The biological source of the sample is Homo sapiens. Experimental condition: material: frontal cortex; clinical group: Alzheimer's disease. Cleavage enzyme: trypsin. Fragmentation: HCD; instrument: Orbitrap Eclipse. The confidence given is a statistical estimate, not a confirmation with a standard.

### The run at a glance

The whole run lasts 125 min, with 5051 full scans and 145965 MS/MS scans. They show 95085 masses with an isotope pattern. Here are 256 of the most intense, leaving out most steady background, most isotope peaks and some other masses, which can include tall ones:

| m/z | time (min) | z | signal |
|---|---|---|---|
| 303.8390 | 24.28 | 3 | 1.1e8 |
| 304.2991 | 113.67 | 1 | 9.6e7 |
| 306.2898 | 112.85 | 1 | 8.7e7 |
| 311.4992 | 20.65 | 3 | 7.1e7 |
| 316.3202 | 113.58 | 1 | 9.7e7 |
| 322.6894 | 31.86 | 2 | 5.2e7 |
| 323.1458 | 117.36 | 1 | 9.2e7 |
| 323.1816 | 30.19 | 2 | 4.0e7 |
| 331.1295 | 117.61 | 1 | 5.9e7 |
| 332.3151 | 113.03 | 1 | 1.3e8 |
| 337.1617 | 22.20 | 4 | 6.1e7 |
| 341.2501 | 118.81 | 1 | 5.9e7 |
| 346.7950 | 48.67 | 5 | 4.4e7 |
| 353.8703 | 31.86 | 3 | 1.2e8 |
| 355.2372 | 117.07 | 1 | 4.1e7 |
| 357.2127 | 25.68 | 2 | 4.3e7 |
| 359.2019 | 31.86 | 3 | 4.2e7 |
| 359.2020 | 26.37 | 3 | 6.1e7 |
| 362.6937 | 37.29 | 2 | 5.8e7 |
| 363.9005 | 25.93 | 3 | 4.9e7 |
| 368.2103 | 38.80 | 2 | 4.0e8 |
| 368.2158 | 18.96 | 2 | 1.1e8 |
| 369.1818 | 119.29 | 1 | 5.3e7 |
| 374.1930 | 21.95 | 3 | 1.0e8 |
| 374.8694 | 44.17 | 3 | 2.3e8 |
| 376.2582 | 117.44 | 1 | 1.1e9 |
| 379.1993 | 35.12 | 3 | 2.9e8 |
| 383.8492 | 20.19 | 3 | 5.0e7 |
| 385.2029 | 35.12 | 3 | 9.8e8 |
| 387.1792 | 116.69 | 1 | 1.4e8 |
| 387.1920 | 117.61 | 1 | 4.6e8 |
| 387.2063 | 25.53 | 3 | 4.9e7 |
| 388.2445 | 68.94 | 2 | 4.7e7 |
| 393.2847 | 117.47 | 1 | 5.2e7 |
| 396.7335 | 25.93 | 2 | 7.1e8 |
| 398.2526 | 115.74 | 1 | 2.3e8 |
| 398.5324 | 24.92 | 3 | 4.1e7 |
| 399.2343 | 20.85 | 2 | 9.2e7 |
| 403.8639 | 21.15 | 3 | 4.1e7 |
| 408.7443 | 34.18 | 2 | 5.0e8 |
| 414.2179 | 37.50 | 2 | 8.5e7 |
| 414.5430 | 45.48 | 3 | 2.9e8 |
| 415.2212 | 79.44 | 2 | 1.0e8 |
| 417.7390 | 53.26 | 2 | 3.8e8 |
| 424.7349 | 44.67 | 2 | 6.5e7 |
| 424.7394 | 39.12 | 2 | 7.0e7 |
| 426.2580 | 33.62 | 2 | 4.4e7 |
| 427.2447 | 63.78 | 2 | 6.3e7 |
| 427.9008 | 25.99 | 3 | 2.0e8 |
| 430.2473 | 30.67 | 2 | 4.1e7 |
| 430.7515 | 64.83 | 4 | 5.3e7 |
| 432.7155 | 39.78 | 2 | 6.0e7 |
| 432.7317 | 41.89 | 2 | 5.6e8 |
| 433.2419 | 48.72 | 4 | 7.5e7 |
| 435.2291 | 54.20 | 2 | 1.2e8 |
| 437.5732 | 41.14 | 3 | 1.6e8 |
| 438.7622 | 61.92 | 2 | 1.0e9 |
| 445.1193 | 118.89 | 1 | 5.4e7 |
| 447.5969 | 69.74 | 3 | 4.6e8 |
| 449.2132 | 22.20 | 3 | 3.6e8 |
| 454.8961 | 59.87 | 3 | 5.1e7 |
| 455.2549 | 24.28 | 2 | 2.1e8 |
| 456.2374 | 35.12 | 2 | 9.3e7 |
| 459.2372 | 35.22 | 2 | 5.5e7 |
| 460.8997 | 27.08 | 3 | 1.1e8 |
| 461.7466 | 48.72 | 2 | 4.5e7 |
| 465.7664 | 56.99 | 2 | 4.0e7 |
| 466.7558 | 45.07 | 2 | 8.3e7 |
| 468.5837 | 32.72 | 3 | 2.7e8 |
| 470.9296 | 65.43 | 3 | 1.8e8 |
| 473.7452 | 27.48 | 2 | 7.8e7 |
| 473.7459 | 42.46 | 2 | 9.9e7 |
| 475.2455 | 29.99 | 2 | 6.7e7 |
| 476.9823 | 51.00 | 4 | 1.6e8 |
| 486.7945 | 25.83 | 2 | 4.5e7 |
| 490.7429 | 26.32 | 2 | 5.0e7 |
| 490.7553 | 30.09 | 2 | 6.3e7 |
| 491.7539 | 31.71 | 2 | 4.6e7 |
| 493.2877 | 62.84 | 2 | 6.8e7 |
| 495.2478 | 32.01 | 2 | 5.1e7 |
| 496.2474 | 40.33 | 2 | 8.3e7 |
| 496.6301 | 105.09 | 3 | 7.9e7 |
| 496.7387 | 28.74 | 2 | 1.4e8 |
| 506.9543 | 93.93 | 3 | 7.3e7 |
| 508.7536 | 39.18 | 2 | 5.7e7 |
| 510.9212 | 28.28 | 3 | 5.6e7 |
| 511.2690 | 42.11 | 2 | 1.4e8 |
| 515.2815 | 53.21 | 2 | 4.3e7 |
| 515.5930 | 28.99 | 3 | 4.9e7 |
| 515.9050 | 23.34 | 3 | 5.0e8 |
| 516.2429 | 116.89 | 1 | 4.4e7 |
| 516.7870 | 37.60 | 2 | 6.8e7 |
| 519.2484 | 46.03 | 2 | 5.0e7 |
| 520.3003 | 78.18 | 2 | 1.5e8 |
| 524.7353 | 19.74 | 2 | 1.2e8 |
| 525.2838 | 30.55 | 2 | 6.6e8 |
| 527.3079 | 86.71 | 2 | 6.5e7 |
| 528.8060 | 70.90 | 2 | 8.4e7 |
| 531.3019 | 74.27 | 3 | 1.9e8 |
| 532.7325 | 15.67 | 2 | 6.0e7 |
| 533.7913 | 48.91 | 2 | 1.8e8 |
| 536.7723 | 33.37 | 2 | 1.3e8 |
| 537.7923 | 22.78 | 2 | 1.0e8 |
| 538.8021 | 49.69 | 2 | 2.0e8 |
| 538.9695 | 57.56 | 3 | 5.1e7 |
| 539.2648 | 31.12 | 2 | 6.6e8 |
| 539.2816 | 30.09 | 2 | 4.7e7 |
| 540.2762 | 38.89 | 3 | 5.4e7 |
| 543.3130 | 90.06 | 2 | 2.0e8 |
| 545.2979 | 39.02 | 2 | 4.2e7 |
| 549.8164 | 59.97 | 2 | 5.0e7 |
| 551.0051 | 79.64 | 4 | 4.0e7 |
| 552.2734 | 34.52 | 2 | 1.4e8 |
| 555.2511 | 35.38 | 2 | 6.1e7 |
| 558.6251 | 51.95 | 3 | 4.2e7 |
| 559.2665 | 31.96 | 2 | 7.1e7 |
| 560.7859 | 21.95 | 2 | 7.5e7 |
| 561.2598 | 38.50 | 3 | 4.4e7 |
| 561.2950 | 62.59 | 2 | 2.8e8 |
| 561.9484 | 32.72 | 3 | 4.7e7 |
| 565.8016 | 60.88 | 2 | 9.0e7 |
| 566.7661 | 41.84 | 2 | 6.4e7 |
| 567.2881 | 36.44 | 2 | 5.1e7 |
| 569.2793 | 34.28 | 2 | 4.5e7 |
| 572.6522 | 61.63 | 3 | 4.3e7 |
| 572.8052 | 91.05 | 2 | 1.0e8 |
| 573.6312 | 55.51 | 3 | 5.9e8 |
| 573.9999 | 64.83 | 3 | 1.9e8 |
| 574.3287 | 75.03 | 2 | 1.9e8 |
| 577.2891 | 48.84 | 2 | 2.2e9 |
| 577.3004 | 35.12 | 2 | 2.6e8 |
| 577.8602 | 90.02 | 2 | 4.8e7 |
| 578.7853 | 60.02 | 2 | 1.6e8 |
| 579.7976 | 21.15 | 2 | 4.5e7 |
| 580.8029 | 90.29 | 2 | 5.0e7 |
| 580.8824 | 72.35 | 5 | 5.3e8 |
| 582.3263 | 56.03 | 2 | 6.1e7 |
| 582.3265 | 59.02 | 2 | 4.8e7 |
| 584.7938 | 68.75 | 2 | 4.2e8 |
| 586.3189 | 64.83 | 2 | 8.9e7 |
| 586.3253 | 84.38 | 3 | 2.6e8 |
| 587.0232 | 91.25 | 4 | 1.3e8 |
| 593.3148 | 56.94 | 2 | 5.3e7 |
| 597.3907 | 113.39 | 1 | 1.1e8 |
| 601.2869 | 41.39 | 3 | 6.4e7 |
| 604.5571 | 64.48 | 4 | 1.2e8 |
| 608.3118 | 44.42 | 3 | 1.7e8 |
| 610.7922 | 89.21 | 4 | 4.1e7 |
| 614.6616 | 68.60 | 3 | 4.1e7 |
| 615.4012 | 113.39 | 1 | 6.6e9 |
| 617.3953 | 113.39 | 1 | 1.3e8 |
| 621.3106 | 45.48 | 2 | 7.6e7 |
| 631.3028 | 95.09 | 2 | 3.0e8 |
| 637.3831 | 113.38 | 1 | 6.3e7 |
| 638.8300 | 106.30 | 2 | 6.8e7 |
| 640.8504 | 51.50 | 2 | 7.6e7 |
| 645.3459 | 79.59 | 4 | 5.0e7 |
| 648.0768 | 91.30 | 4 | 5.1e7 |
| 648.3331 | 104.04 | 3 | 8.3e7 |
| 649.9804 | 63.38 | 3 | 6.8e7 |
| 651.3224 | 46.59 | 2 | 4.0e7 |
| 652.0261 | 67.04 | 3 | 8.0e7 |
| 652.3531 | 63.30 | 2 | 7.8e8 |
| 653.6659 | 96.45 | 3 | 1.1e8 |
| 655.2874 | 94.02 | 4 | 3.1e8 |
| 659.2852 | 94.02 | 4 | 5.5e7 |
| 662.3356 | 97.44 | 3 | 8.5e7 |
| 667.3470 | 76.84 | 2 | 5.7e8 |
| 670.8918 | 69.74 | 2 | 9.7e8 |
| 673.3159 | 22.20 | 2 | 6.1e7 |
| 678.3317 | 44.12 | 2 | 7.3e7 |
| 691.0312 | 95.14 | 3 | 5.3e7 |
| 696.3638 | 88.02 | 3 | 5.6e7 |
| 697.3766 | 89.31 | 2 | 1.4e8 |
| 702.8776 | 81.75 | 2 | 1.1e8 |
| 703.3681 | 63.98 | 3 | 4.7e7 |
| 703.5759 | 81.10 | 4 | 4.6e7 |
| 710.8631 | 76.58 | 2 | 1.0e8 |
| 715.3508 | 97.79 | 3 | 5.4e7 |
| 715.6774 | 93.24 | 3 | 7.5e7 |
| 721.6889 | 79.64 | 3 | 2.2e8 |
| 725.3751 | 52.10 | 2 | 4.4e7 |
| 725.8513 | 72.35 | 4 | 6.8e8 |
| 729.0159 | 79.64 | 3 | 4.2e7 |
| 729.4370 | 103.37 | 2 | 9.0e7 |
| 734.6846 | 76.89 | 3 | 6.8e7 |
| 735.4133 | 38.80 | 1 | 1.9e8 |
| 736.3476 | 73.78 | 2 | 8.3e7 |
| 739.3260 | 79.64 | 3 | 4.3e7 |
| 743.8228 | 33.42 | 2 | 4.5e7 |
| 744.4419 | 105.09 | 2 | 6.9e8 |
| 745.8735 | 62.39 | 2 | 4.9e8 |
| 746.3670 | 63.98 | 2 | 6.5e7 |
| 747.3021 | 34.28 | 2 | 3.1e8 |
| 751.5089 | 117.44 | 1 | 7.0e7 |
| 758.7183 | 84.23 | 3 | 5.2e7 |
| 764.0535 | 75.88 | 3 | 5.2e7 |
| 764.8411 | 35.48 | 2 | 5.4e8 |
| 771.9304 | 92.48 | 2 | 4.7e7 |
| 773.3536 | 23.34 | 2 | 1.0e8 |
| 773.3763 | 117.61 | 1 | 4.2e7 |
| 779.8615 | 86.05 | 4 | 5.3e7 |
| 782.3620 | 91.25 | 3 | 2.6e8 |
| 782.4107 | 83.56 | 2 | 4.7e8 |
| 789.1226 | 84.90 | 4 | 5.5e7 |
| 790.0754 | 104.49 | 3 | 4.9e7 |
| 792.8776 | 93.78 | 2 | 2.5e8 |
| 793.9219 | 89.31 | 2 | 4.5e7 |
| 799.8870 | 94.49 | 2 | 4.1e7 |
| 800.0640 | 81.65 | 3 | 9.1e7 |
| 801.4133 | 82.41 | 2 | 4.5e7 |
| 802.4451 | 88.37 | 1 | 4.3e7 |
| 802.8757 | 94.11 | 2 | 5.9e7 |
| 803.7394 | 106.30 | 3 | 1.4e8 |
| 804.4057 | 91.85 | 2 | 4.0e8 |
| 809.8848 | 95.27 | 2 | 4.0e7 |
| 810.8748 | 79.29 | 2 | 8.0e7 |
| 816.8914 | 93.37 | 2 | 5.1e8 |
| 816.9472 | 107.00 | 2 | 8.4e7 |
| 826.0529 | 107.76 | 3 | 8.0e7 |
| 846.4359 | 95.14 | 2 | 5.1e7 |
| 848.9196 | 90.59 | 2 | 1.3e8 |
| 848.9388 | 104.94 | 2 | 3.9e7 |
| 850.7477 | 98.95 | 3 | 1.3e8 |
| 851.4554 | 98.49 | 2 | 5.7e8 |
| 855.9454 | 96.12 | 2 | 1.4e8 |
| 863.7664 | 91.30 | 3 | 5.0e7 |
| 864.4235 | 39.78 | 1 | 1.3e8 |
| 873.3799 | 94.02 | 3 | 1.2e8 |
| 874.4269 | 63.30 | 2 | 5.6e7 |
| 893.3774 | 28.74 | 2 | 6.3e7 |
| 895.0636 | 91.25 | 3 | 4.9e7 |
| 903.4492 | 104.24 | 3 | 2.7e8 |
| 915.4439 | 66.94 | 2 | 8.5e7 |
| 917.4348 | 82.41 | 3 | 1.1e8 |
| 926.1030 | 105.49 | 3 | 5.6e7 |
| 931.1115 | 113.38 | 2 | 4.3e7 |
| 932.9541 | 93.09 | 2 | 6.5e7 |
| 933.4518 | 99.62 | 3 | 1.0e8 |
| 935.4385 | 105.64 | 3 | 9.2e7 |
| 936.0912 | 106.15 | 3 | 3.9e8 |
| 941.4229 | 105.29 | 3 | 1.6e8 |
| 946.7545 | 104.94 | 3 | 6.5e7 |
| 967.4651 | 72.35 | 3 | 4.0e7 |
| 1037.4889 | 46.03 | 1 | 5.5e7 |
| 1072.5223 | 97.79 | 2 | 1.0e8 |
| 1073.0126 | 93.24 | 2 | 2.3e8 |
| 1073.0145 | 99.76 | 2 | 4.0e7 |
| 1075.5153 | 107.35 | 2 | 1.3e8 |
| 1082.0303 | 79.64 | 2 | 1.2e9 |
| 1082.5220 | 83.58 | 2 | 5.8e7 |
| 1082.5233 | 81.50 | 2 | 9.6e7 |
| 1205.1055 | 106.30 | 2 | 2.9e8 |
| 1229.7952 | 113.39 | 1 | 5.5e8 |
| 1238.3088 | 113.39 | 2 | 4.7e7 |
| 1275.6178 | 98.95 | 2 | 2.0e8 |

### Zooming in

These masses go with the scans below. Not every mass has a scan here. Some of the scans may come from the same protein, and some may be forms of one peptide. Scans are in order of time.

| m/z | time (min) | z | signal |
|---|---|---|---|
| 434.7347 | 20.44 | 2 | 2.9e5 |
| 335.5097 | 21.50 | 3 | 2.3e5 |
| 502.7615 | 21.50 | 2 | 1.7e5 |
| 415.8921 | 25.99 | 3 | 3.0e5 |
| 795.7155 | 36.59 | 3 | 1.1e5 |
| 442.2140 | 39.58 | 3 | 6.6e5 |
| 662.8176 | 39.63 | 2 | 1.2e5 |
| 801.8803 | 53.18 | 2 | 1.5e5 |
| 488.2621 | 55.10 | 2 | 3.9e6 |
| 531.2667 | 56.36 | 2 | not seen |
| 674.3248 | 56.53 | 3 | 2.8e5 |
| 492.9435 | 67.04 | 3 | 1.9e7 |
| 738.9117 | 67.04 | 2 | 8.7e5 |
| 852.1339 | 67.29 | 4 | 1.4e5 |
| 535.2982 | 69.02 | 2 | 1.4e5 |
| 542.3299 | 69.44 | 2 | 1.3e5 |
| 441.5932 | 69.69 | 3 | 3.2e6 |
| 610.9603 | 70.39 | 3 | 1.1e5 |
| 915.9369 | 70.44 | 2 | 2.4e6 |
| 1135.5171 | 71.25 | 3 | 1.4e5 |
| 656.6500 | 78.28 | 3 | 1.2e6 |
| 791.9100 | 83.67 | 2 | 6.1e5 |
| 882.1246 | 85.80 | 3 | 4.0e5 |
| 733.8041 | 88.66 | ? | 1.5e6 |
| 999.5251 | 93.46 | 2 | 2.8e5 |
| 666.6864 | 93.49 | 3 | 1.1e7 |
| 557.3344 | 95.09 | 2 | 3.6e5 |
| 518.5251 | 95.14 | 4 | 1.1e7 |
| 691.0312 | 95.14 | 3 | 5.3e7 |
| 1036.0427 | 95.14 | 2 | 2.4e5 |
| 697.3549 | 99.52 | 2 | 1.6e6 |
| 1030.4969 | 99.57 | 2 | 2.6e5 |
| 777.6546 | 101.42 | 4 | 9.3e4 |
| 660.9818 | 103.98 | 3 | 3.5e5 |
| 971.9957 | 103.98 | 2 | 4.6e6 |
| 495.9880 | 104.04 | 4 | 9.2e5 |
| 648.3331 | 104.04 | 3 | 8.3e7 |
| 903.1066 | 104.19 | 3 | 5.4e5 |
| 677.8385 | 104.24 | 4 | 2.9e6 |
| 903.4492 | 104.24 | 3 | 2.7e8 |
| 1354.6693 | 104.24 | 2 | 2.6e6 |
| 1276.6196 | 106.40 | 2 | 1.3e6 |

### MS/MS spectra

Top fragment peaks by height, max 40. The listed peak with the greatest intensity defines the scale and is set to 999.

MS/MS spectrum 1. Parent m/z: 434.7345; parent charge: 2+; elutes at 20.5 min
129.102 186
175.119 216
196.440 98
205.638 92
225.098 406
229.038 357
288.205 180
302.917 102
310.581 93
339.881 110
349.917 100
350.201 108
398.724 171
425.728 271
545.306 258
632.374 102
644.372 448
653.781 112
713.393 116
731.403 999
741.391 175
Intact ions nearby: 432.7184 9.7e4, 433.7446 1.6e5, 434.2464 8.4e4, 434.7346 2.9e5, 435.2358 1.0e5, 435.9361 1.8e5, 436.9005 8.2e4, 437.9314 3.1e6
Ion assignments: 175.119 [y1 +R], 288.205 [y2 +L], 545.306 [y5 +AGE], 644.372 [y6 +V], 731.403 [y7 +S], 225.098 [b2 +HS], 713.393 [y7-H2O], 425.728 [precursor-H2O²⁺]
Proposed peptide: HSVAGELR (high)
From: Synaptotagmin-13 (SYT13, Q7L8C5)

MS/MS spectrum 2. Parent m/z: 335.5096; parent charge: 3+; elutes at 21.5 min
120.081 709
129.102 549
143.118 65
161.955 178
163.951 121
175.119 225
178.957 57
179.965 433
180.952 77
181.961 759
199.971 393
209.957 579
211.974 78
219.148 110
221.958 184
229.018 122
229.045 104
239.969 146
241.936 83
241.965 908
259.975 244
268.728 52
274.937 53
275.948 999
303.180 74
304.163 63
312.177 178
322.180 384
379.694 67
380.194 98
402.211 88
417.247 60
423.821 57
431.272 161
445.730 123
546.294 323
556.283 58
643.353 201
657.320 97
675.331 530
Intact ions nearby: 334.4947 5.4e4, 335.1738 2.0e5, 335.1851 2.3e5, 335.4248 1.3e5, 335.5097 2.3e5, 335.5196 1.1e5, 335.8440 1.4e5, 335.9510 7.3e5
Ion assignments: 175.119 [y1 +R], 303.180 [y2 +Q], 431.272 [y3 +K], 546.294 [y4 +D], 643.353 [y5 +P], 322.180 [y5²⁺], 379.694 [y6²⁺ +D], 219.148 [a2], 120.081 [imm. F]
Proposed peptide: FVDPDKQR (high)
From: FERM domain-containing protein 5 (FRMD5, Q7Z6J6)

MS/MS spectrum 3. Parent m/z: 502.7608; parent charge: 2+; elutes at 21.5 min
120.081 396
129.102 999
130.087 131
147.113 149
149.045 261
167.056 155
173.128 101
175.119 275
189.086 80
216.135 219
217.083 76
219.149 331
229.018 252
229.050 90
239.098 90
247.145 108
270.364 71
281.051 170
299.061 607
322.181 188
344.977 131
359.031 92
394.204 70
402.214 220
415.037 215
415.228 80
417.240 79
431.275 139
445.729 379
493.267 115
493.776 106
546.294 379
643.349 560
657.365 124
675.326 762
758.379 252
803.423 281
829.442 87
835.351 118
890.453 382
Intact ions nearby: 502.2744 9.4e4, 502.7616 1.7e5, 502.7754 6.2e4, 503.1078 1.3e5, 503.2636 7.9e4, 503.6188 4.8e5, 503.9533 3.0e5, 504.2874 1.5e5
The same neutral mass as scan 2, at another charge and at about the same time. The peaks in common include that scan's y1, y3, y4, y5 and y5²⁺.
Ion assignments: 175.119 [y1 +R], 431.275 [y3 +KQ], 546.294 [y4 +D], 643.349 [y5 +P], 322.181 [y5²⁺], 758.379 [y6 +D], 247.145 [b2 +FV], 219.149 [a2], 120.081 [imm. F]
Proposed peptide: FVDPDKQR (high)
From: FERM domain-containing protein 5 (FRMD5, Q7Z6J6)

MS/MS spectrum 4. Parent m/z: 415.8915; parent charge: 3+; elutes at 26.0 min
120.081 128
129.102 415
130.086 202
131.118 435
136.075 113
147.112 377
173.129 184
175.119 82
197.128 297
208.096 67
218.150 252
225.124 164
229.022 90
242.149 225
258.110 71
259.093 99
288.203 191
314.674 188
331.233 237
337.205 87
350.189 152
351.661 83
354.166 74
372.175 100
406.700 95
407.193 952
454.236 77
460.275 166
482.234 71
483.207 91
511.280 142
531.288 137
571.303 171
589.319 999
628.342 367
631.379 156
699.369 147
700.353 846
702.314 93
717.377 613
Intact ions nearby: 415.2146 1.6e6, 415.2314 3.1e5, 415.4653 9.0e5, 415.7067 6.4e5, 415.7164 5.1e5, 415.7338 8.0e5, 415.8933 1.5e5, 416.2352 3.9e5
Ion assignments: no ion series assigned
Proposed peptide: unassigned

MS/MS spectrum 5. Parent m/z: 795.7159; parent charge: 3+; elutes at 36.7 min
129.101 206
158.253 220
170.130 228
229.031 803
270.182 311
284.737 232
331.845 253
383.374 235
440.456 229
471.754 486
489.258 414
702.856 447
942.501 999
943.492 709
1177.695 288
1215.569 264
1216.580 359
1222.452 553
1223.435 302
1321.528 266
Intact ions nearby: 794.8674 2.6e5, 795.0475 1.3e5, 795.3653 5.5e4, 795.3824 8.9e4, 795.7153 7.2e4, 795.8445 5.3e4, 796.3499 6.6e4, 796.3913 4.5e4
Ion assignments: no ion series assigned
Proposed peptide: no reliable match

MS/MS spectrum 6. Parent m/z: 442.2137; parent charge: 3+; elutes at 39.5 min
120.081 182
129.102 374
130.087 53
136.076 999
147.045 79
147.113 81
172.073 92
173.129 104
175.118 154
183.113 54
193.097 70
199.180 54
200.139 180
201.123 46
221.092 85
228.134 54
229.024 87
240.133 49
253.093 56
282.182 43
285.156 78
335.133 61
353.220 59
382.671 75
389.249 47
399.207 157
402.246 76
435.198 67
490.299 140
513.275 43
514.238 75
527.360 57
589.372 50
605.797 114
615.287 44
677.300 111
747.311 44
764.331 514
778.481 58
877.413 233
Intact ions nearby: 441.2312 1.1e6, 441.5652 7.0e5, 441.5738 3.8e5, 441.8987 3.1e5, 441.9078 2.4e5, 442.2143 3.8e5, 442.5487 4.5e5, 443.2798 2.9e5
Ion assignments: 175.118 [y1 +R], 399.207 [y3 +HS], 514.238 [y4 +D], 677.300 [y5 +Y], 764.331 [y6 +S], 382.671 [y6²⁺], 877.413 [y7 +I], 221.092 [b2 +YG], 335.133 [b3 +N], 747.311 [y6-NH3], 193.097 [a2], 172.073 [int(GN)], 173.129 [int(IS-CO)], 183.113 [int(IS-H2O)], 200.139 [int(NI-CO)], 201.123 [int(IS)], 228.134 [int(NI)], 253.093 [int(DH)], 285.156 [int(GNI)], 136.076 [imm. Y]
Proposed peptide: YGNIISYDHSR (high)
From: Receptor-type tyrosine-protein phosphatase T (PTPRT, O14522)

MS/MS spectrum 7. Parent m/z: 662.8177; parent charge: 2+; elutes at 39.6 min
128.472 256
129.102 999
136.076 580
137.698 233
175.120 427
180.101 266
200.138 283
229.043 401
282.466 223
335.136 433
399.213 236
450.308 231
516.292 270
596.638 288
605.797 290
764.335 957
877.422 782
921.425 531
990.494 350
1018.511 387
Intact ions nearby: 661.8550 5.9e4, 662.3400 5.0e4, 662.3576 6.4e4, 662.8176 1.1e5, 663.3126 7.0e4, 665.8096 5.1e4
The same neutral mass as scan 6, in a different charge state and at about the same time. The peaks in common include that scan's b3, y1, y3, y6 and y7.
Ion assignments: 175.120 [y1 +R], 399.213 [y3 +HS], 764.335 [y6 +SYD], 877.422 [y7 +I], 335.136 [b3 +YGN], 136.076 [imm. Y]
Proposed peptide: YGNIISYDHSR (high)
From: Receptor-type tyrosine-protein phosphatase T (PTPRT, O14522)

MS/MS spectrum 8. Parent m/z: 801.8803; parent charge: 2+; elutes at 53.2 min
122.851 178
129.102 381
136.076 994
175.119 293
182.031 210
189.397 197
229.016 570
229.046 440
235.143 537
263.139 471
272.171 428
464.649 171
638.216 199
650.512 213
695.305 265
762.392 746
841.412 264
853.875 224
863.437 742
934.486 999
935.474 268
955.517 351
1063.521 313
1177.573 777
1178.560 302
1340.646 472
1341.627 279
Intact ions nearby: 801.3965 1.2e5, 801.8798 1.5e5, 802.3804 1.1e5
Ion assignments: 175.119 [y1 +R], 272.171 [y2 +P], 762.392 [y7], 863.437 [y8 +T], 934.486 [y9 +A], 1063.521 [y10 +E], 1177.573 [y11 +N], 1340.646 [y12 +Y], 263.139 [b2 +VY], 235.143 [a2], 136.076 [imm. Y]
Proposed peptide: VYYNEATGGNYVPR (high)
From: Tubulin beta-4A chain (TUBB4A, P04350)

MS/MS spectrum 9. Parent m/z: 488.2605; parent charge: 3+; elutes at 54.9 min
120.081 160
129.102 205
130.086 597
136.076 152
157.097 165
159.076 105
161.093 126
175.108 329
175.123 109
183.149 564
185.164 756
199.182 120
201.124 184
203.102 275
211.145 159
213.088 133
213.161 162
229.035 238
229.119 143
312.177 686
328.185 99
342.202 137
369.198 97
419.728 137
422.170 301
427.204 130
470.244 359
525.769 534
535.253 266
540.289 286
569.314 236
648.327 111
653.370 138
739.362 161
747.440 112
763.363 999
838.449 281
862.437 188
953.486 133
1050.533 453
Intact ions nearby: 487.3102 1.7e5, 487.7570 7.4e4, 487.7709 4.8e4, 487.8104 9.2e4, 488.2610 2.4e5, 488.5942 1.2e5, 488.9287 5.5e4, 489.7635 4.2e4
Ion assignments: 312.177 [y2 +HR], 427.204 [y3 +D], 540.289 [y4 +L], 653.370 [y5 +I], 838.449 [y7 +GQ], 419.728 [y7²⁺], 953.486 [y8 +D], 1050.533 [y9 +P], 525.769 [y9²⁺], 203.102 [b2 +TT], 175.108 [a2], 342.202 [int(ILD)]
Proposed peptide: TTPLPDGQILDHR (high)
From: Inositol-trisphosphate 3-kinase A (ITPKA, P23677)
Probable second peptide in the scan: LVDIIC[+57.0215]DK (2+), giving 213.161 [b2], 328.185 [b3], 422.170 [y3], 535.253 [y4], 763.363 [y6], 862.437 [y7]

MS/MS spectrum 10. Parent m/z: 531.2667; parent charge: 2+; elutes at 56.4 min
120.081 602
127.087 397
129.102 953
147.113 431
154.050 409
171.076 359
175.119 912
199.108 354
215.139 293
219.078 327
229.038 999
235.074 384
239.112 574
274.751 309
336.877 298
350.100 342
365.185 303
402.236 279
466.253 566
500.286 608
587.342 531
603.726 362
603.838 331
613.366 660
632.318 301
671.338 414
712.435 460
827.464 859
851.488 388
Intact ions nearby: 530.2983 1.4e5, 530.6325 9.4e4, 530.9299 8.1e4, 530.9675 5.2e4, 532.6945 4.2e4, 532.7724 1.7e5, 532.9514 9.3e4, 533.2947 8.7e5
Ion assignments: 175.119 [y1 +R], 500.286 [y4 +PLD], 613.366 [y5 +L], 712.435 [y6 +V], 827.464 [y7 +D], 235.074 [b2 +SM[+15.9949]], 350.100 [b3 +D], 171.076 [b2-CH4SO]
Proposed peptide: SM[+15.9949]DVLPLDR (high)
From: Receptor-type tyrosine-protein phosphatase T (PTPRT, O14522)

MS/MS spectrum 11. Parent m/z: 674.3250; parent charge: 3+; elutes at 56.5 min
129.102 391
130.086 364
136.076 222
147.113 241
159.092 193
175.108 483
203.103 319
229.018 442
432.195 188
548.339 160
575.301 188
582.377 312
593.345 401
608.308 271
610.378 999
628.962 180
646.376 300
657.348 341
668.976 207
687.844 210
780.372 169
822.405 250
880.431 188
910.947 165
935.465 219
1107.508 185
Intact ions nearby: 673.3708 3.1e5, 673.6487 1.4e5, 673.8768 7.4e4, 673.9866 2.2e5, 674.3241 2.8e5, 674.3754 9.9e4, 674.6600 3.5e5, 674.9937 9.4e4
Ion assignments: 147.113 [y1 +K], 608.308 [y5], 822.405 [y7 +VD], 935.465 [y8 +I], 780.372 [y13²⁺], 203.103 [b2 +TT], 129.102 [y1-H2O], 130.086 [y1-NH3], 175.108 [a2], 136.076 [imm. Y], 159.092 [imm. W]
Proposed peptide: TTTGTWAETHIVDSPNYK (fairly high)
From: Receptor-type tyrosine-protein phosphatase T (PTPRT, O14522)

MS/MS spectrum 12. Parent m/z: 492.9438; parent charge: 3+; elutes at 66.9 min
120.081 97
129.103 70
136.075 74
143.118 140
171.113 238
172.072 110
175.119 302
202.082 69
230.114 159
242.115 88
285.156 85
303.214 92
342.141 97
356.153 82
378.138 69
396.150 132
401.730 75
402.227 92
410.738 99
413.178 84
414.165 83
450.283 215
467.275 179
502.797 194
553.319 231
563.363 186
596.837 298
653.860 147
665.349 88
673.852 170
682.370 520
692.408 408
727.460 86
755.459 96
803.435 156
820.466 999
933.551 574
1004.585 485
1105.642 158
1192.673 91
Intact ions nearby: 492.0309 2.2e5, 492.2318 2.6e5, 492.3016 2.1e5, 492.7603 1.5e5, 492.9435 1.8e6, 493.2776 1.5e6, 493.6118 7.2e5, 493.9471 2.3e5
Ion assignments: 175.119 [y1 +R], 303.214 [y2 +K], 450.283 [y3 +F], 563.363 [y4 +L], 692.408 [y5 +E], 820.466 [y6 +Q], 410.738 [y6²⁺], 933.551 [y7 +I], 467.275 [y7²⁺], 1004.585 [y8 +A], 502.797 [y8²⁺], 1105.642 [y9 +T], 553.319 [y9²⁺], 1192.673 [y10 +S], 596.837 [y10²⁺], 653.860 [y11²⁺ +N], 682.370 [y12²⁺ +G], 171.113 [b2 +IG], 285.156 [b3 +N], 803.435 [y6-NH3], 401.730 [y6-H2O²⁺], 402.227 [y6-NH3²⁺], 673.852 [y12-NH3²⁺], 143.118 [a2], 172.072 [int(GN)], 202.082 [int(NS)], 120.081 [imm. F]
Proposed peptide: IGNSTAIQELFKR (high)
From: Tubulin beta-4A chain (TUBB4A, P04350) (or a close relative)

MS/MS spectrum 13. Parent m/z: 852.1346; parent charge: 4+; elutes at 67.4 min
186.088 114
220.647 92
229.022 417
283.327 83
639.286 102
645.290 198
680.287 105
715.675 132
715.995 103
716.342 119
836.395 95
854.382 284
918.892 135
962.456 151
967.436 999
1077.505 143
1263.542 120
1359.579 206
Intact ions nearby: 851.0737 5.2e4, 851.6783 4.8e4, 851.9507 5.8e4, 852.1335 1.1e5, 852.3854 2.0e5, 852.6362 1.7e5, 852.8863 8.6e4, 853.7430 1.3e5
Ion assignments: 962.456 [y8], 1263.542 [y10 +WD], 854.382 [y15²⁺], 918.892 [y16²⁺ +E], 967.436 [y17²⁺ +P], 645.290 [y17³⁺], 186.088 [b2 +GQ], 1359.579 [b12], 680.287 [b12²⁺]
Proposed peptide: GQGYGFKEEYEALPEGQTASWDTAKEDENR (low)
From: Receptor-type tyrosine-protein phosphatase T (PTPRT, O14522), if the peptide is right

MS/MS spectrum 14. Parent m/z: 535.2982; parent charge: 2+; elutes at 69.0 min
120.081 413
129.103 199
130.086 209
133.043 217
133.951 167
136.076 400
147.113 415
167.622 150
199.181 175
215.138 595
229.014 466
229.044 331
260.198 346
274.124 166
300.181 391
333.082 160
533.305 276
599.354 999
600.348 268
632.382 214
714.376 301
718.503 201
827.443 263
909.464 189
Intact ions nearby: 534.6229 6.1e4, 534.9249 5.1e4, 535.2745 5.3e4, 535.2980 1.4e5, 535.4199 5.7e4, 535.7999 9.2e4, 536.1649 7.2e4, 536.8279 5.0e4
Ion assignments: no ion series assigned
Proposed peptide: none found

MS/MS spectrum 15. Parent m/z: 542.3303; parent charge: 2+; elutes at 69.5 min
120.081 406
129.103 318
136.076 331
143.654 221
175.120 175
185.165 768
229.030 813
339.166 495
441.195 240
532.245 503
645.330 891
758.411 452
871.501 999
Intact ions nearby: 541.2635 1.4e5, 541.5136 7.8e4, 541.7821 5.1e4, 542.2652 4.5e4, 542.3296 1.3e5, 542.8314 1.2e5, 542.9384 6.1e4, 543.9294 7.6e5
Ion assignments: 175.120 [y1 +R], 645.330 [y5], 758.411 [y6 +L], 871.501 [y7 +L], 185.165 [a2]
Proposed peptide: VILLENLNR (high)
From: Cullin-9 (CUL9, Q8IWT3)

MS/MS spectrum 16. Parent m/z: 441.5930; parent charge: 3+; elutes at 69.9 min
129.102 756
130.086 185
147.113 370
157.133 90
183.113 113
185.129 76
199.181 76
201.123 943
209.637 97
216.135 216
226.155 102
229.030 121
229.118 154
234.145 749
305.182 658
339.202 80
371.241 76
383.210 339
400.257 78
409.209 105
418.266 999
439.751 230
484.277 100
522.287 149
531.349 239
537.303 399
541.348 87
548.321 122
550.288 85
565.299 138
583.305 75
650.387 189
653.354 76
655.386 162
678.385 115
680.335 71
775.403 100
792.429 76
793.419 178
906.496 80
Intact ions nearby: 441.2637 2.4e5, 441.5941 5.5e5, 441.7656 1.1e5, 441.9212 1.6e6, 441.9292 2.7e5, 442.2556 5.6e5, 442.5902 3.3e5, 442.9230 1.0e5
Ion assignments: no ion series assigned
Proposed peptide: no peptide assigned

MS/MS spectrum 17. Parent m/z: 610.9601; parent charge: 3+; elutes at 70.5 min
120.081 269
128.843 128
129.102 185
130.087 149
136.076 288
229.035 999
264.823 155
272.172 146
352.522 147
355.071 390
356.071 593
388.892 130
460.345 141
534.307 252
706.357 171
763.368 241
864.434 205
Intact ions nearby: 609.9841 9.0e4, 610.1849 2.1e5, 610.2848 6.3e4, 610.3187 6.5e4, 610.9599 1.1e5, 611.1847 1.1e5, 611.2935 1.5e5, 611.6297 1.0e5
Ion assignments: 272.172 [y2 +PR], 534.307 [y4 +YV], 706.357 [y6 +GN[+0.9840]], 763.368 [y7 +G], 864.434 [y8 +T], 136.076 [imm. Y]
Proposed peptide: INVYYNEATGGN[+0.9840]YVPR (fairly high)
From: Tubulin beta-4A chain (TUBB4A, P04350)

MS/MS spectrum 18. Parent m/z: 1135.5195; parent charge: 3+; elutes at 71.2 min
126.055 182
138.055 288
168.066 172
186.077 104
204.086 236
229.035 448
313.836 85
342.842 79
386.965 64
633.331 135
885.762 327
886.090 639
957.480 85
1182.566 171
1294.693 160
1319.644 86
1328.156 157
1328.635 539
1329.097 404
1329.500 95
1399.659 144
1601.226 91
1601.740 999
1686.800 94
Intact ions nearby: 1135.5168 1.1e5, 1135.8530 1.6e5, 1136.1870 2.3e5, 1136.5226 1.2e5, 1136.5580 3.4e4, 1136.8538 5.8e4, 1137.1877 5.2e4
Ion assignments: no ion series assigned
Proposed peptide: unknown

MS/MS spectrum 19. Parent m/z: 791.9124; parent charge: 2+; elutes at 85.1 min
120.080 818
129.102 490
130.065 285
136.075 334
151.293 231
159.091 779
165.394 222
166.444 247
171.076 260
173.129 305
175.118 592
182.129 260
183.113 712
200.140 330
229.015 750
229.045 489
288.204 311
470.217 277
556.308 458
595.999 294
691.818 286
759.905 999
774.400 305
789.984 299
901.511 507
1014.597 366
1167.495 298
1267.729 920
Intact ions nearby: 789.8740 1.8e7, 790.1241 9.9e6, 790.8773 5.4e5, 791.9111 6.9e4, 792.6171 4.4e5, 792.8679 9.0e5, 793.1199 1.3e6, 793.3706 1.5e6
Ion assignments: no ion series assigned
Proposed peptide: unknown

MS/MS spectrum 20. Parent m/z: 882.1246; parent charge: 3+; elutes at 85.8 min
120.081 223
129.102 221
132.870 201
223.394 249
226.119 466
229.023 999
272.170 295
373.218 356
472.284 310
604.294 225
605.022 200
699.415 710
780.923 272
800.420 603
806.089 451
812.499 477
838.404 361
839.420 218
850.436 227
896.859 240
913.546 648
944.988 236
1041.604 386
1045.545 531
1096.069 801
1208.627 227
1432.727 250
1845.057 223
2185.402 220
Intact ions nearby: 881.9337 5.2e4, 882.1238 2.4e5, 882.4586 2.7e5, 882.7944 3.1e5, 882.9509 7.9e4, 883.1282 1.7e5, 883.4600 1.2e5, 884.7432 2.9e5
Ion assignments: 272.170 [y2 +PR], 373.218 [y3 +T], 472.284 [y4 +V], 699.415 [y6 +NI], 812.499 [y7 +L], 913.546 [y8 +T], 1041.604 [y9 +Q], 1432.727 [y12 +DEF], 780.923 [y13²⁺ +K], 1045.545 [y18²⁺], 1096.069 [y19²⁺ +T], 1208.627 [y21²⁺ +PQ], 806.089 [y21³⁺], 226.119 [int(PQ)], 120.081 [imm. F]
Proposed peptide: LDPQTNSSQIKDEFQTLNIVTPR (high)
From: Receptor-type tyrosine-protein phosphatase T (PTPRT, O14522)

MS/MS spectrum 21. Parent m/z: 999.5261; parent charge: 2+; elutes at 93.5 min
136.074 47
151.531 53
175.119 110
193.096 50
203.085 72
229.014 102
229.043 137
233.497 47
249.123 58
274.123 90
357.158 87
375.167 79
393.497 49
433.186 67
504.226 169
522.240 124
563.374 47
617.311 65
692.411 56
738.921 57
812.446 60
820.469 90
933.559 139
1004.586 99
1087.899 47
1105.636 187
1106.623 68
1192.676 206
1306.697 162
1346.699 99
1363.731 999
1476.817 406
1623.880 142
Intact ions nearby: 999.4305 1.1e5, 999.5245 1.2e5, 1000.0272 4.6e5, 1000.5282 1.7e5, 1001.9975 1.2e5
Against scan 12, this peptide measures about 521.23 Da heavier. The peaks in common include scan 12's y1, y4, y5, y6, y7, y8, y9 and y10.
Ion assignments: 175.119 [y1 +R], 563.374 [y4 +LFK], 692.411 [y5 +E], 820.469 [y6 +Q], 933.559 [y7 +I], 1004.586 [y8 +A], 1105.636 [y9 +T], 1192.676 [y10 +S], 1306.697 [y11 +N], 1363.731 [y12 +G], 1476.817 [y13 +I], 738.921 [y13²⁺], 1623.880 [y14 +F], 812.446 [y14²⁺], 203.085 [b2 +MA], 274.123 [b3 +A], 375.167 [b4 +T], 522.240 [b5 +F], 1346.699 [y12-NH3], 357.158 [b4-H2O], 504.226 [b5-H2O], 617.311 [b6-H2O], 249.123 [int(TF)]
Proposed peptide: MAATFIGNSTAIQELFKR (high)
From: Tubulin beta-4A chain (TUBB4A, P04350)

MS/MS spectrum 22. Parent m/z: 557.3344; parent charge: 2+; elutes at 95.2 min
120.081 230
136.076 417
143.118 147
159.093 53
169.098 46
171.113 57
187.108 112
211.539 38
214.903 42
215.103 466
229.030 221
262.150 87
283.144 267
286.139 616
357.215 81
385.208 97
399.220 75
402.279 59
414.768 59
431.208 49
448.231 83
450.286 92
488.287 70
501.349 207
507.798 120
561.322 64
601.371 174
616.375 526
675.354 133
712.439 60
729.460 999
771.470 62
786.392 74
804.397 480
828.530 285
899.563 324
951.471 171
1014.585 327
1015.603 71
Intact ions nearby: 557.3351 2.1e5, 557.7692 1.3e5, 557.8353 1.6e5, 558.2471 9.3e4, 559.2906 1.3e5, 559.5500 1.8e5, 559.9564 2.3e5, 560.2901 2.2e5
Ion assignments: 402.279 [y3 +VRK], 501.349 [y4 +V], 616.375 [y5 +D], 729.460 [y6 +L], 828.530 [y7 +V], 414.768 [y7²⁺], 899.563 [y8 +A], 450.286 [y8²⁺], 1014.585 [y9 +D], 507.798 [y9²⁺], 215.103 [b2 +VD], 286.139 [b3 +A], 385.208 [b4 +V], 712.439 [y6-NH3], 187.108 [a2], 357.215 [a4], 143.118 [int(AV-CO)], 171.113 [int(AV)], 399.220 [int(DAVL)]
Proposed peptide: VDAVLDVVRK (high)
From: Tubulin beta-4A chain (TUBB4A, P04350) (or a close relative)

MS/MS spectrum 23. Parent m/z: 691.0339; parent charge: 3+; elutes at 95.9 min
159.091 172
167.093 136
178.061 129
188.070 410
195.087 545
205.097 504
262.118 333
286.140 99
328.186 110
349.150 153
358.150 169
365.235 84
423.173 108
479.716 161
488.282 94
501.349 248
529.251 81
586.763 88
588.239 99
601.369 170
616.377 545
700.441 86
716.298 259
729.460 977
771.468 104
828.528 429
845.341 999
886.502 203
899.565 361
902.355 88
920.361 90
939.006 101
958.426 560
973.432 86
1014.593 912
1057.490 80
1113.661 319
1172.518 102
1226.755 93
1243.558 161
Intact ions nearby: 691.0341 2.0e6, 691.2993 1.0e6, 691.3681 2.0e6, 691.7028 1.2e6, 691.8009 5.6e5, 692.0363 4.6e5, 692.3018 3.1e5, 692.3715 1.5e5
Against scan 22, this peptide measures about 957.43 Da heavier. The peaks in common include that scan's y4, y5, y6, y7, y8 and y9. Shifted by that mass: that scan's b2 to 1172.518 (b11 here), b3 to 1243.558 (b12 here).
Ion assignments: 501.349 [y4], 616.377 [y5 +D], 729.460 [y6 +L], 365.235 [y6²⁺], 828.528 [y7 +V], 899.565 [y8 +A], 1014.593 [y9 +D], 1113.661 [y10 +V], 1226.755 [y11 +L], 939.006 [y17²⁺], 195.087 [b2 +GH], 358.150 [b3 +Y], 588.239 [b5 +TE], 716.298 [b7 +GA], 845.341 [b8 +E], 423.173 [b8²⁺], 958.426 [b9 +L], 479.716 [b9²⁺], 1057.490 [b10 +V], 529.251 [b10²⁺], 1172.518 [b11 +D], 586.763 [b11²⁺], 1243.558 [b12 +A], 167.093 [a2], 286.140 [int(VDA)], 328.186 [int(LVD)]
Proposed peptide: GHYTEGAELVDAVLDVVRK (high)
From: Tubulin beta-4A chain (TUBB4A, P04350) (or a close relative)

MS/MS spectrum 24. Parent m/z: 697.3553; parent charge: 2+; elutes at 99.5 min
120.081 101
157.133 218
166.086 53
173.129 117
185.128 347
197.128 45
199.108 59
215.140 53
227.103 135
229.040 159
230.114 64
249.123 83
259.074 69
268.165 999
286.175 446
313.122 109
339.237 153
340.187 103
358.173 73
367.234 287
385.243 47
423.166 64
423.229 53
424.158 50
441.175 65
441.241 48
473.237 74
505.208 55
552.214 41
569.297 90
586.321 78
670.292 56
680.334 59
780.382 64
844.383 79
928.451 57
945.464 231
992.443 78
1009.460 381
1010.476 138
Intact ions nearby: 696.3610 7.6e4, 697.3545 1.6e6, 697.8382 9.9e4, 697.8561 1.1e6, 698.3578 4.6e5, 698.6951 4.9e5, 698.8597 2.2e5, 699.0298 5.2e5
Ion assignments: 166.086 [y1 +F], 313.122 [y2 +M[+15.9949]], 441.175 [y3 +Q], 670.292 [y5 +TQ], 1009.460 [y8 +PEL], 185.128 [b2 +AL], 286.175 [b3 +T], 385.243 [b4 +V], 249.123 [y2-CH4SO], 423.166 [y3-H2O], 424.158 [y3-NH3], 552.214 [y4-NH3], 945.464 [y8-CH4SO], 992.443 [y8-NH3], 268.165 [b3-H2O], 367.234 [b4-H2O], 157.133 [a2], 197.128 [int(VP)], 199.108 [int(PE-CO)], 215.140 [int(LT)], 227.103 [int(PE)], 230.114 [int(TQ)], 340.187 [int(PEL)], 358.173 [int(TQQ)], 505.208 [int(TQQM[+15.9949])], 120.081 [imm. F]
Proposed peptide: ALTVPELTQQM[+15.9949]F (high)
From: Tubulin beta-4A chain (TUBB4A, P04350) (or a close relative)

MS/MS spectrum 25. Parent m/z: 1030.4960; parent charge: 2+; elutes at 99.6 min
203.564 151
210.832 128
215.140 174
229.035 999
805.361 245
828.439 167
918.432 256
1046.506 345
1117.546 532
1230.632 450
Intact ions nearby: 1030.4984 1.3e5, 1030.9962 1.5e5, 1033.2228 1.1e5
Ion assignments: 805.361 [y6], 1046.506 [y8 +QL], 1117.546 [y9 +A], 1230.632 [y10 +L], 215.140 [a2]
Proposed peptide: EIGPNDGFLAQLC[+57.0215]QLNDR (fairly high)
From: Dual specificity protein phosphatase 3 (DUSP3, P51452)

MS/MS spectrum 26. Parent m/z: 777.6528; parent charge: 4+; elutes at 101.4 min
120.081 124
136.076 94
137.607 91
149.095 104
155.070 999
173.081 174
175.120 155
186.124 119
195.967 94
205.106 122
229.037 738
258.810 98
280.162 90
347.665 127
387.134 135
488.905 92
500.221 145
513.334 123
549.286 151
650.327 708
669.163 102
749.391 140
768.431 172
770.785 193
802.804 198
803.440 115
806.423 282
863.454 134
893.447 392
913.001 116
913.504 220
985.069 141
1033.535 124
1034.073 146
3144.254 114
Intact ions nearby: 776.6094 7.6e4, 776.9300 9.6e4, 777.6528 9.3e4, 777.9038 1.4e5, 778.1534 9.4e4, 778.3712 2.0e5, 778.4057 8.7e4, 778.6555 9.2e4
Ion assignments: 175.120 [y1 +R], 549.286 [y4 +TC[+57.0215]L], 650.327 [y5 +T], 749.391 [y6 +V], 806.423 [y7 +G], 893.447 [y8 +S], 513.334 [b4], 863.454 [b15²⁺], 913.001 [b16²⁺ +V], 1033.535 [b19-H2O²⁺], 136.076 [imm. Y], 913.504 [b16²⁺ 13C]
Proposed peptide: [+57.0215]-TLKLTTPTYGDLNHLVSATMSGVTTC[+57.0215]LR (very low) / TLK[+57.0215]LTTPTYGDLNHLVSATMSGVTTC[+57.0215]LR (very low)
Positional isomers that this scan does not fully resolve.
From: Tubulin beta-4A chain (TUBB4A, P04350) (or a close relative), if the peptide is right

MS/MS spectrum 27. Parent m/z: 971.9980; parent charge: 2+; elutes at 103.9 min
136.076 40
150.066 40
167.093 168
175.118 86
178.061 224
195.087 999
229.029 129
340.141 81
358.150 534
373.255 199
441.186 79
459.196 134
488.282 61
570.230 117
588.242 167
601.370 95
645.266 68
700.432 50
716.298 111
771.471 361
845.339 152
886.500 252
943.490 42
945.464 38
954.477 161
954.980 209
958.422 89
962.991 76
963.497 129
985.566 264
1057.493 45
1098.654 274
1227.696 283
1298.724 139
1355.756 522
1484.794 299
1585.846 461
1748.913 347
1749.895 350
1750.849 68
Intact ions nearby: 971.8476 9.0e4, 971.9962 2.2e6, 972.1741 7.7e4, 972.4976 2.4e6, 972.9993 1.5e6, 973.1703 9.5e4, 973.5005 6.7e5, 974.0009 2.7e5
Compared with scan 23, the neutral mass is about 128.10 Da lighter. Recurring here: that scan's b2, b3, b5, b7, b8, b9 and b10. Moved by the same mass: scan 23's y4 to 373.255 (y3 here), y5 to 488.282 (y4 here), y6 to 601.370 (y5 here), y7 to 700.432 (y6 here), y8 to 771.471 (y7 here).
Ion assignments: 175.118 [y1 +R], 373.255 [y3 +VV], 488.282 [y4 +D], 601.370 [y5 +L], 700.432 [y6 +V], 771.471 [y7 +A], 886.500 [y8 +D], 985.566 [y9 +V], 1098.654 [y10 +L], 1227.696 [y11 +E], 1298.724 [y12 +A], 1355.756 [y13 +G], 1484.794 [y14 +E], 1585.846 [y15 +T], 1748.913 [y16 +Y], 943.490 [y17²⁺ +H], 195.087 [b2 +GH], 358.150 [b3 +Y], 459.196 [b4 +T], 588.242 [b5 +E], 645.266 [b6 +G], 716.298 [b7 +A], 845.339 [b8 +E], 958.422 [b9 +L], 1057.493 [b10 +V], 340.141 [b3-H2O], 441.186 [b4-H2O], 570.230 [b5-H2O], 1750.849 [b17-H2O], 167.093 [a2], 962.991 [precursor-H2O²⁺], 963.497 [precursor-NH3²⁺], 136.076 [imm. Y]
Proposed peptide: GHYTEGAELVDAVLDVVR (high)
From: Tubulin beta-4A chain (TUBB4A, P04350) (or a close relative)

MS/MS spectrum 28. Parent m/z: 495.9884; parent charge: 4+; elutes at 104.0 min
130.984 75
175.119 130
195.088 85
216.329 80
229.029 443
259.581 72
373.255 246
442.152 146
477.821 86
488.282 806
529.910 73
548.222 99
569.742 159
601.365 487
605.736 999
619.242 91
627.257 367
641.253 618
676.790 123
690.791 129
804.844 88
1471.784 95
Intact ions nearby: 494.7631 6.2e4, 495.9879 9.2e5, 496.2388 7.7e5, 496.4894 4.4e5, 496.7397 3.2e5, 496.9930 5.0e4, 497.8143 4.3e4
Against scan 27, the neutral mass is about 37.94 Da heavier. The peaks in common include that scan's b2, y1, y3, y4 and y5.
Ion assignments: 175.119 [y1 +R], 373.255 [y3 +VV], 488.282 [y4 +D], 601.365 [y5 +L], 195.088 [b2 +GH], 442.152 [b8²⁺], 548.222 [b10²⁺ +LV], 605.736 [b11²⁺ +D], 641.253 [b12²⁺ +A], 690.791 [b13²⁺ +V], 804.844 [b15²⁺ +LD]
Proposed peptide: GHYTEGAELVDAVLDVVR with a calcium ion in place of two protons (+37.947 Da) (unlocalised) (fairly high)
From: Tubulin beta-4A chain (TUBB4A, P04350) (or a close relative)

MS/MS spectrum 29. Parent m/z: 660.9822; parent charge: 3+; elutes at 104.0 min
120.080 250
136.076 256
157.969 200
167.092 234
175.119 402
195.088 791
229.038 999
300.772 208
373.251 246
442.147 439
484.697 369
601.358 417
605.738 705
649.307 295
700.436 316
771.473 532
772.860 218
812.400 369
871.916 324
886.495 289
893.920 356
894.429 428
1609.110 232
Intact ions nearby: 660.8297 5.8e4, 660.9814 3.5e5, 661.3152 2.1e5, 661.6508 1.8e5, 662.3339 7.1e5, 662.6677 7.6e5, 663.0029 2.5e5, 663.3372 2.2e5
The same neutral mass as scan 28, at another charge and at about the same time. Shared peaks include scan 28's b2, b8²⁺, b11²⁺, y1, y3 and y5.
Ion assignments: 175.119 [y1 +R], 373.251 [y3 +VV], 601.358 [y5 +LD], 700.436 [y6 +V], 771.473 [y7 +A], 886.495 [y8 +D], 812.400 [y15²⁺], 893.920 [y16²⁺ +Y], 195.088 [b2 +GH], 442.147 [b8²⁺], 605.738 [b11²⁺ +LVD], 167.092 [a2], 136.076 [imm. Y], 894.429 [y16²⁺ 13C]
Proposed peptide: GHYTEGAELVDAVLDVVR with a calcium ion in place of two protons (+37.947 Da); the site is not settled (fairly high)
From: Tubulin beta-4A chain (TUBB4A, P04350) (or a close relative)

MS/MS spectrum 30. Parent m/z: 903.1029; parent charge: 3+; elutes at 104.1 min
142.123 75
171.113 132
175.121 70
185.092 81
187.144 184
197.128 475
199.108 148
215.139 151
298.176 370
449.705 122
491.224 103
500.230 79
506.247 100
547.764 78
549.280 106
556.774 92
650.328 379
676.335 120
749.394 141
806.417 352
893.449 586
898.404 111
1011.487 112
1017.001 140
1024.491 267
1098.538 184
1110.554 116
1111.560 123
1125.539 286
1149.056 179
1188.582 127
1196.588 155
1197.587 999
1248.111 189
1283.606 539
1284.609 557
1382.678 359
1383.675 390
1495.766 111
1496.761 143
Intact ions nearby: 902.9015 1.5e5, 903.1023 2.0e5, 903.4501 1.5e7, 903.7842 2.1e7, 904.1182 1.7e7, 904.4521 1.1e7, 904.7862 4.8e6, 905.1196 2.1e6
Ion assignments: 175.121 [y1 +R], 549.280 [y4 +TC[+57.0215]L], 650.328 [y5 +T], 749.394 [y6 +V], 806.417 [y7 +G], 893.449 [y8 +S], 1024.491 [y9 +M], 1125.539 [y10 +T], 1283.606 [y12 +SA], 1382.678 [y13 +V], 1495.766 [y14 +L], 215.139 [b2 +LT], 197.128 [b2-H2O], 298.176 [b3-H2O], 187.144 [a2], 1284.609 [y12 13C], 1383.675 [y13 13C], 1496.761 [y14 13C]
Proposed peptide: LTTP[+15.9949]TYGDLN[-17.0265]HLVSATMSGVTTC[+57.0215]LR (very low) / LTTPTYGDLN[-17.0265]H[+15.9949]LVSATMSGVTTC[+57.0215]LR (very low)
Positional isomers that this scan does not fully resolve.
From: Tubulin beta-4A chain (TUBB4A, P04350) (or a close relative), if the peptide is right

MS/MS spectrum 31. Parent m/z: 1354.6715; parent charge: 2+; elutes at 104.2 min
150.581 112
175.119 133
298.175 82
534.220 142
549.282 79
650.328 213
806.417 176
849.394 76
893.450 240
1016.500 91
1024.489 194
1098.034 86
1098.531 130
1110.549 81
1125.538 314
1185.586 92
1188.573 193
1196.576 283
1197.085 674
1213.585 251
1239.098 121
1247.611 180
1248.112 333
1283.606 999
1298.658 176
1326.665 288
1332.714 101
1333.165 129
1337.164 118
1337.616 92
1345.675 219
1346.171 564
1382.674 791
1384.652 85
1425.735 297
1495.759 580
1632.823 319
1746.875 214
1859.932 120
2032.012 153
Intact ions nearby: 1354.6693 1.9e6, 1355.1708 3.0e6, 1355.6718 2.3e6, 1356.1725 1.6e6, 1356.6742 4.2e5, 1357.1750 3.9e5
Ion assignments: 175.119 [y1 +R], 549.282 [y4 +TC[+57.0215]L], 650.328 [y5 +T], 806.417 [y7 +GV], 893.450 [y8 +S], 1024.489 [y9 +M], 1125.538 [y10 +T], 1196.576 [y11 +A], 1283.606 [y12 +S], 1382.674 [y13 +V], 1495.759 [y14 +L], 1632.823 [y15 +H], 1746.875 [y16 +N], 1859.932 [y17 +L], 1016.500 [y19²⁺ +GD], 1098.034 [y20²⁺ +Y], 1197.085 [y22²⁺ +PT], 1247.611 [y23²⁺ +T], 849.394 [b8], 1213.585 [b11 +LNH], 1326.665 [b12 +L], 1425.735 [b13 +V], 1188.573 [y22-NH3²⁺], 1239.098 [y23-NH3²⁺], 298.175 [b3-H2O], 1185.586 [a11], 1345.675 [precursor-H2O²⁺], 534.220 [int(PTYGD)], 1098.531 [y20²⁺ 13C], 1248.112 [y23²⁺ 13C], 1346.171 [precursor-H2O²⁺ 13C]
Proposed peptide: LTTPTYGDLNHLVSATMSGVTTC[+57.0215]LR (high)
From: Tubulin beta-4A chain (TUBB4A, P04350) (or a close relative)

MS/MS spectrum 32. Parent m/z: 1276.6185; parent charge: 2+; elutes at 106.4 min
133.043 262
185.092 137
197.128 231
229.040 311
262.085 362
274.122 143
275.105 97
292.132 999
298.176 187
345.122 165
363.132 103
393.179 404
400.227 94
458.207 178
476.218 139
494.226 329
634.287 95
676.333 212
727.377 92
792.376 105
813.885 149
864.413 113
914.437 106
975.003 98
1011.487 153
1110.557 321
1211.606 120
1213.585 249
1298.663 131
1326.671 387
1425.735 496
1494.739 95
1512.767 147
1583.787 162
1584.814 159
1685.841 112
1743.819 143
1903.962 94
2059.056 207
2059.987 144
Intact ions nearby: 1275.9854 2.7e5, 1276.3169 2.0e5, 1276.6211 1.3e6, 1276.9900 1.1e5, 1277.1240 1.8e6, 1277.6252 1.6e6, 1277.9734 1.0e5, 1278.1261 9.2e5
Compared with scan 31, the neutral mass is about 156.11 Da lighter. The peaks in common include scan 31's b11, b12 and b13. Moved by the same mass: that scan's y4 to 393.179 (y3 here), y5 to 494.226 (y4 here).
Ion assignments: 292.132 [y2 +C[+57.0215]L], 393.179 [y3 +T], 494.226 [y4 +T], 1213.585 [b11], 1326.671 [b12 +L], 1425.735 [b13 +V], 1512.767 [b14 +S], 1583.787 [b15 +A], 274.122 [y2-H2O], 476.218 [y4-H2O], 1685.841 [y16-H2O], 197.128 [b2-H2O], 298.176 [b3-H2O], 262.085 [int(TC[+57.0215])], 345.122 [int(TTC[+57.0215]-H2O)], 363.132 [int(TTC[+57.0215])], 133.043 [imm. C(cam)]
Proposed peptide: LTTPTYGDLNHLVSATMSGVTTC[+57.0215]L (fairly high)
From: Tubulin beta-4A chain (TUBB4A, P04350) (or a close relative)

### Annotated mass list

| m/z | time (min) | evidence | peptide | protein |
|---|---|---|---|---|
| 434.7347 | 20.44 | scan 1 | HSVAGELR | SYT13 |
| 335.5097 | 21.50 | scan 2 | FVDPDKQR | FRMD5 |
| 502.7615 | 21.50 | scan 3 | FVDPDKQR | FRMD5 |
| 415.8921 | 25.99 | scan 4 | unknown | - |
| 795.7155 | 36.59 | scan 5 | unknown | - |
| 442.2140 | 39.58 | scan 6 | YGNIISYDHSR | PTPRT |
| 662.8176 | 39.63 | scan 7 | YGNIISYDHSR | PTPRT |
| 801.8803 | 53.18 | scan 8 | VYYNEATGGNYVPR | TUBB4A |
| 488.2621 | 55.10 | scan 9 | TTPLPDGQILDHR | ITPKA |
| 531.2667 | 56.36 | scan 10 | SM[+15.9949]DVLPLDR | PTPRT |
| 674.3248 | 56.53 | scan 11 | TTTGTWAETHIVDSPNYK | PTPRT |
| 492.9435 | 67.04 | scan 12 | IGNSTAIQELFKR | TUBB4A (or a close relative) |
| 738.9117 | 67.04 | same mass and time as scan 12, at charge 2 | IGNSTAIQELFKR | TUBB4A (or a close relative) |
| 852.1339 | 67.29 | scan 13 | GQGYGFKEEYEALPEGQTASWDTAKEDENR (uncertain) | PTPRT, if the peptide is right |
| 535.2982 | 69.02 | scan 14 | unknown | - |
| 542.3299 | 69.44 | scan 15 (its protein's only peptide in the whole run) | VILLENLNR | CUL9 (rests on one peptide) |
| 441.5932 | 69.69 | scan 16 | unknown | - |
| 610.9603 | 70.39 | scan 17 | INVYYNEATGGN[+0.9840]YVPR | TUBB4A |
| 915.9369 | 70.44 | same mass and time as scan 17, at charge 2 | INVYYNEATGGN[+0.9840]YVPR | TUBB4A |
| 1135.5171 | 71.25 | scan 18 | unknown | - |
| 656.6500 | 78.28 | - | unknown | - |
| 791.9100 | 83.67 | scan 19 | unknown | - |
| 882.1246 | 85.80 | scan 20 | LDPQTNSSQIKDEFQTLNIVTPR | PTPRT |
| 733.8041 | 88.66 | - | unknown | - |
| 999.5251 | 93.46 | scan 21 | MAATFIGNSTAIQELFKR | TUBB4A |
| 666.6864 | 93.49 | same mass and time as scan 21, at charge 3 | MAATFIGNSTAIQELFKR | TUBB4A |
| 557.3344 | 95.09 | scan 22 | VDAVLDVVRK | TUBB4A (or a close relative) |
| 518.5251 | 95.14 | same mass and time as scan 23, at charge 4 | GHYTEGAELVDAVLDVVRK | TUBB4A (or a close relative) |
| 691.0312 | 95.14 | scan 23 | GHYTEGAELVDAVLDVVRK | TUBB4A (or a close relative) |
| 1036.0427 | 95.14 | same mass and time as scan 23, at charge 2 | GHYTEGAELVDAVLDVVRK | TUBB4A (or a close relative) |
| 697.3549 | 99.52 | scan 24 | ALTVPELTQQM[+15.9949]F | TUBB4A (or a close relative) |
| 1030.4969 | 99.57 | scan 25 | EIGPNDGFLAQLC[+57.0215]QLNDR | DUSP3 |
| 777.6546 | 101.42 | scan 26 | [+57.0215]-TLKLTTPTYGDLNHLVSATMSGVTTC[+57.0215]LR (only a guess) | TUBB4A (or a close relative), if the peptide is right |
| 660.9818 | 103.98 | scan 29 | GHYTEGAELVDAVLDVVR and a calcium ion in place of two protons (+37.947 Da), position not fixed by the fragments | TUBB4A (or a close relative) |
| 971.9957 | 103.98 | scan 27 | GHYTEGAELVDAVLDVVR | TUBB4A (or a close relative) |
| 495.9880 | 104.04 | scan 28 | GHYTEGAELVDAVLDVVR with a calcium ion in place of two protons (+37.947 Da); the site is not settled | TUBB4A (or a close relative) |
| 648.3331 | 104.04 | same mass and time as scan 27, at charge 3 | GHYTEGAELVDAVLDVVR | TUBB4A (or a close relative) |
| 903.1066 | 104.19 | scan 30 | LTTP[+15.9949]TYGDLN[-17.0265]HLVSATMSGVTTC[+57.0215]LR (only a guess) | TUBB4A (or a close relative), if the peptide is right |
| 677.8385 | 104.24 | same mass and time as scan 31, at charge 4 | LTTPTYGDLNHLVSATMSGVTTC[+57.0215]LR | TUBB4A (or a close relative) |
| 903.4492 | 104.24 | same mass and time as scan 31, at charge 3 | LTTPTYGDLNHLVSATMSGVTTC[+57.0215]LR | TUBB4A (or a close relative) |
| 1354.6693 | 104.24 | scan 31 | LTTPTYGDLNHLVSATMSGVTTC[+57.0215]LR | TUBB4A (or a close relative) |
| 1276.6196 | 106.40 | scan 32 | LTTPTYGDLNHLVSATMSGVTTC[+57.0215]L | TUBB4A (or a close relative) |

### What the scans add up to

- Scans 6, 7, 10, 11 and 20: 4 peptides of Receptor-type tyrosine-protein phosphatase T (PTPRT, O14522). These scans cover residues 329-346, 918-928, 1166-1188 and 1208-1216 of its 1441 residues. Scan 13 may belong here too.
- Scans 8, 12, 17, 21, 22, 23, 24, 27, 28, 29, 31 and 32: 10 peptides of Tubulin beta-4A chain (TUBB4A, P04350). These scans cover residues 47-62, 104-122, 217-241, 283-294 and 363-380 of its 444 residues. 7 of the peptides could also come from a close relative. Scans 26 and 30 may belong here too.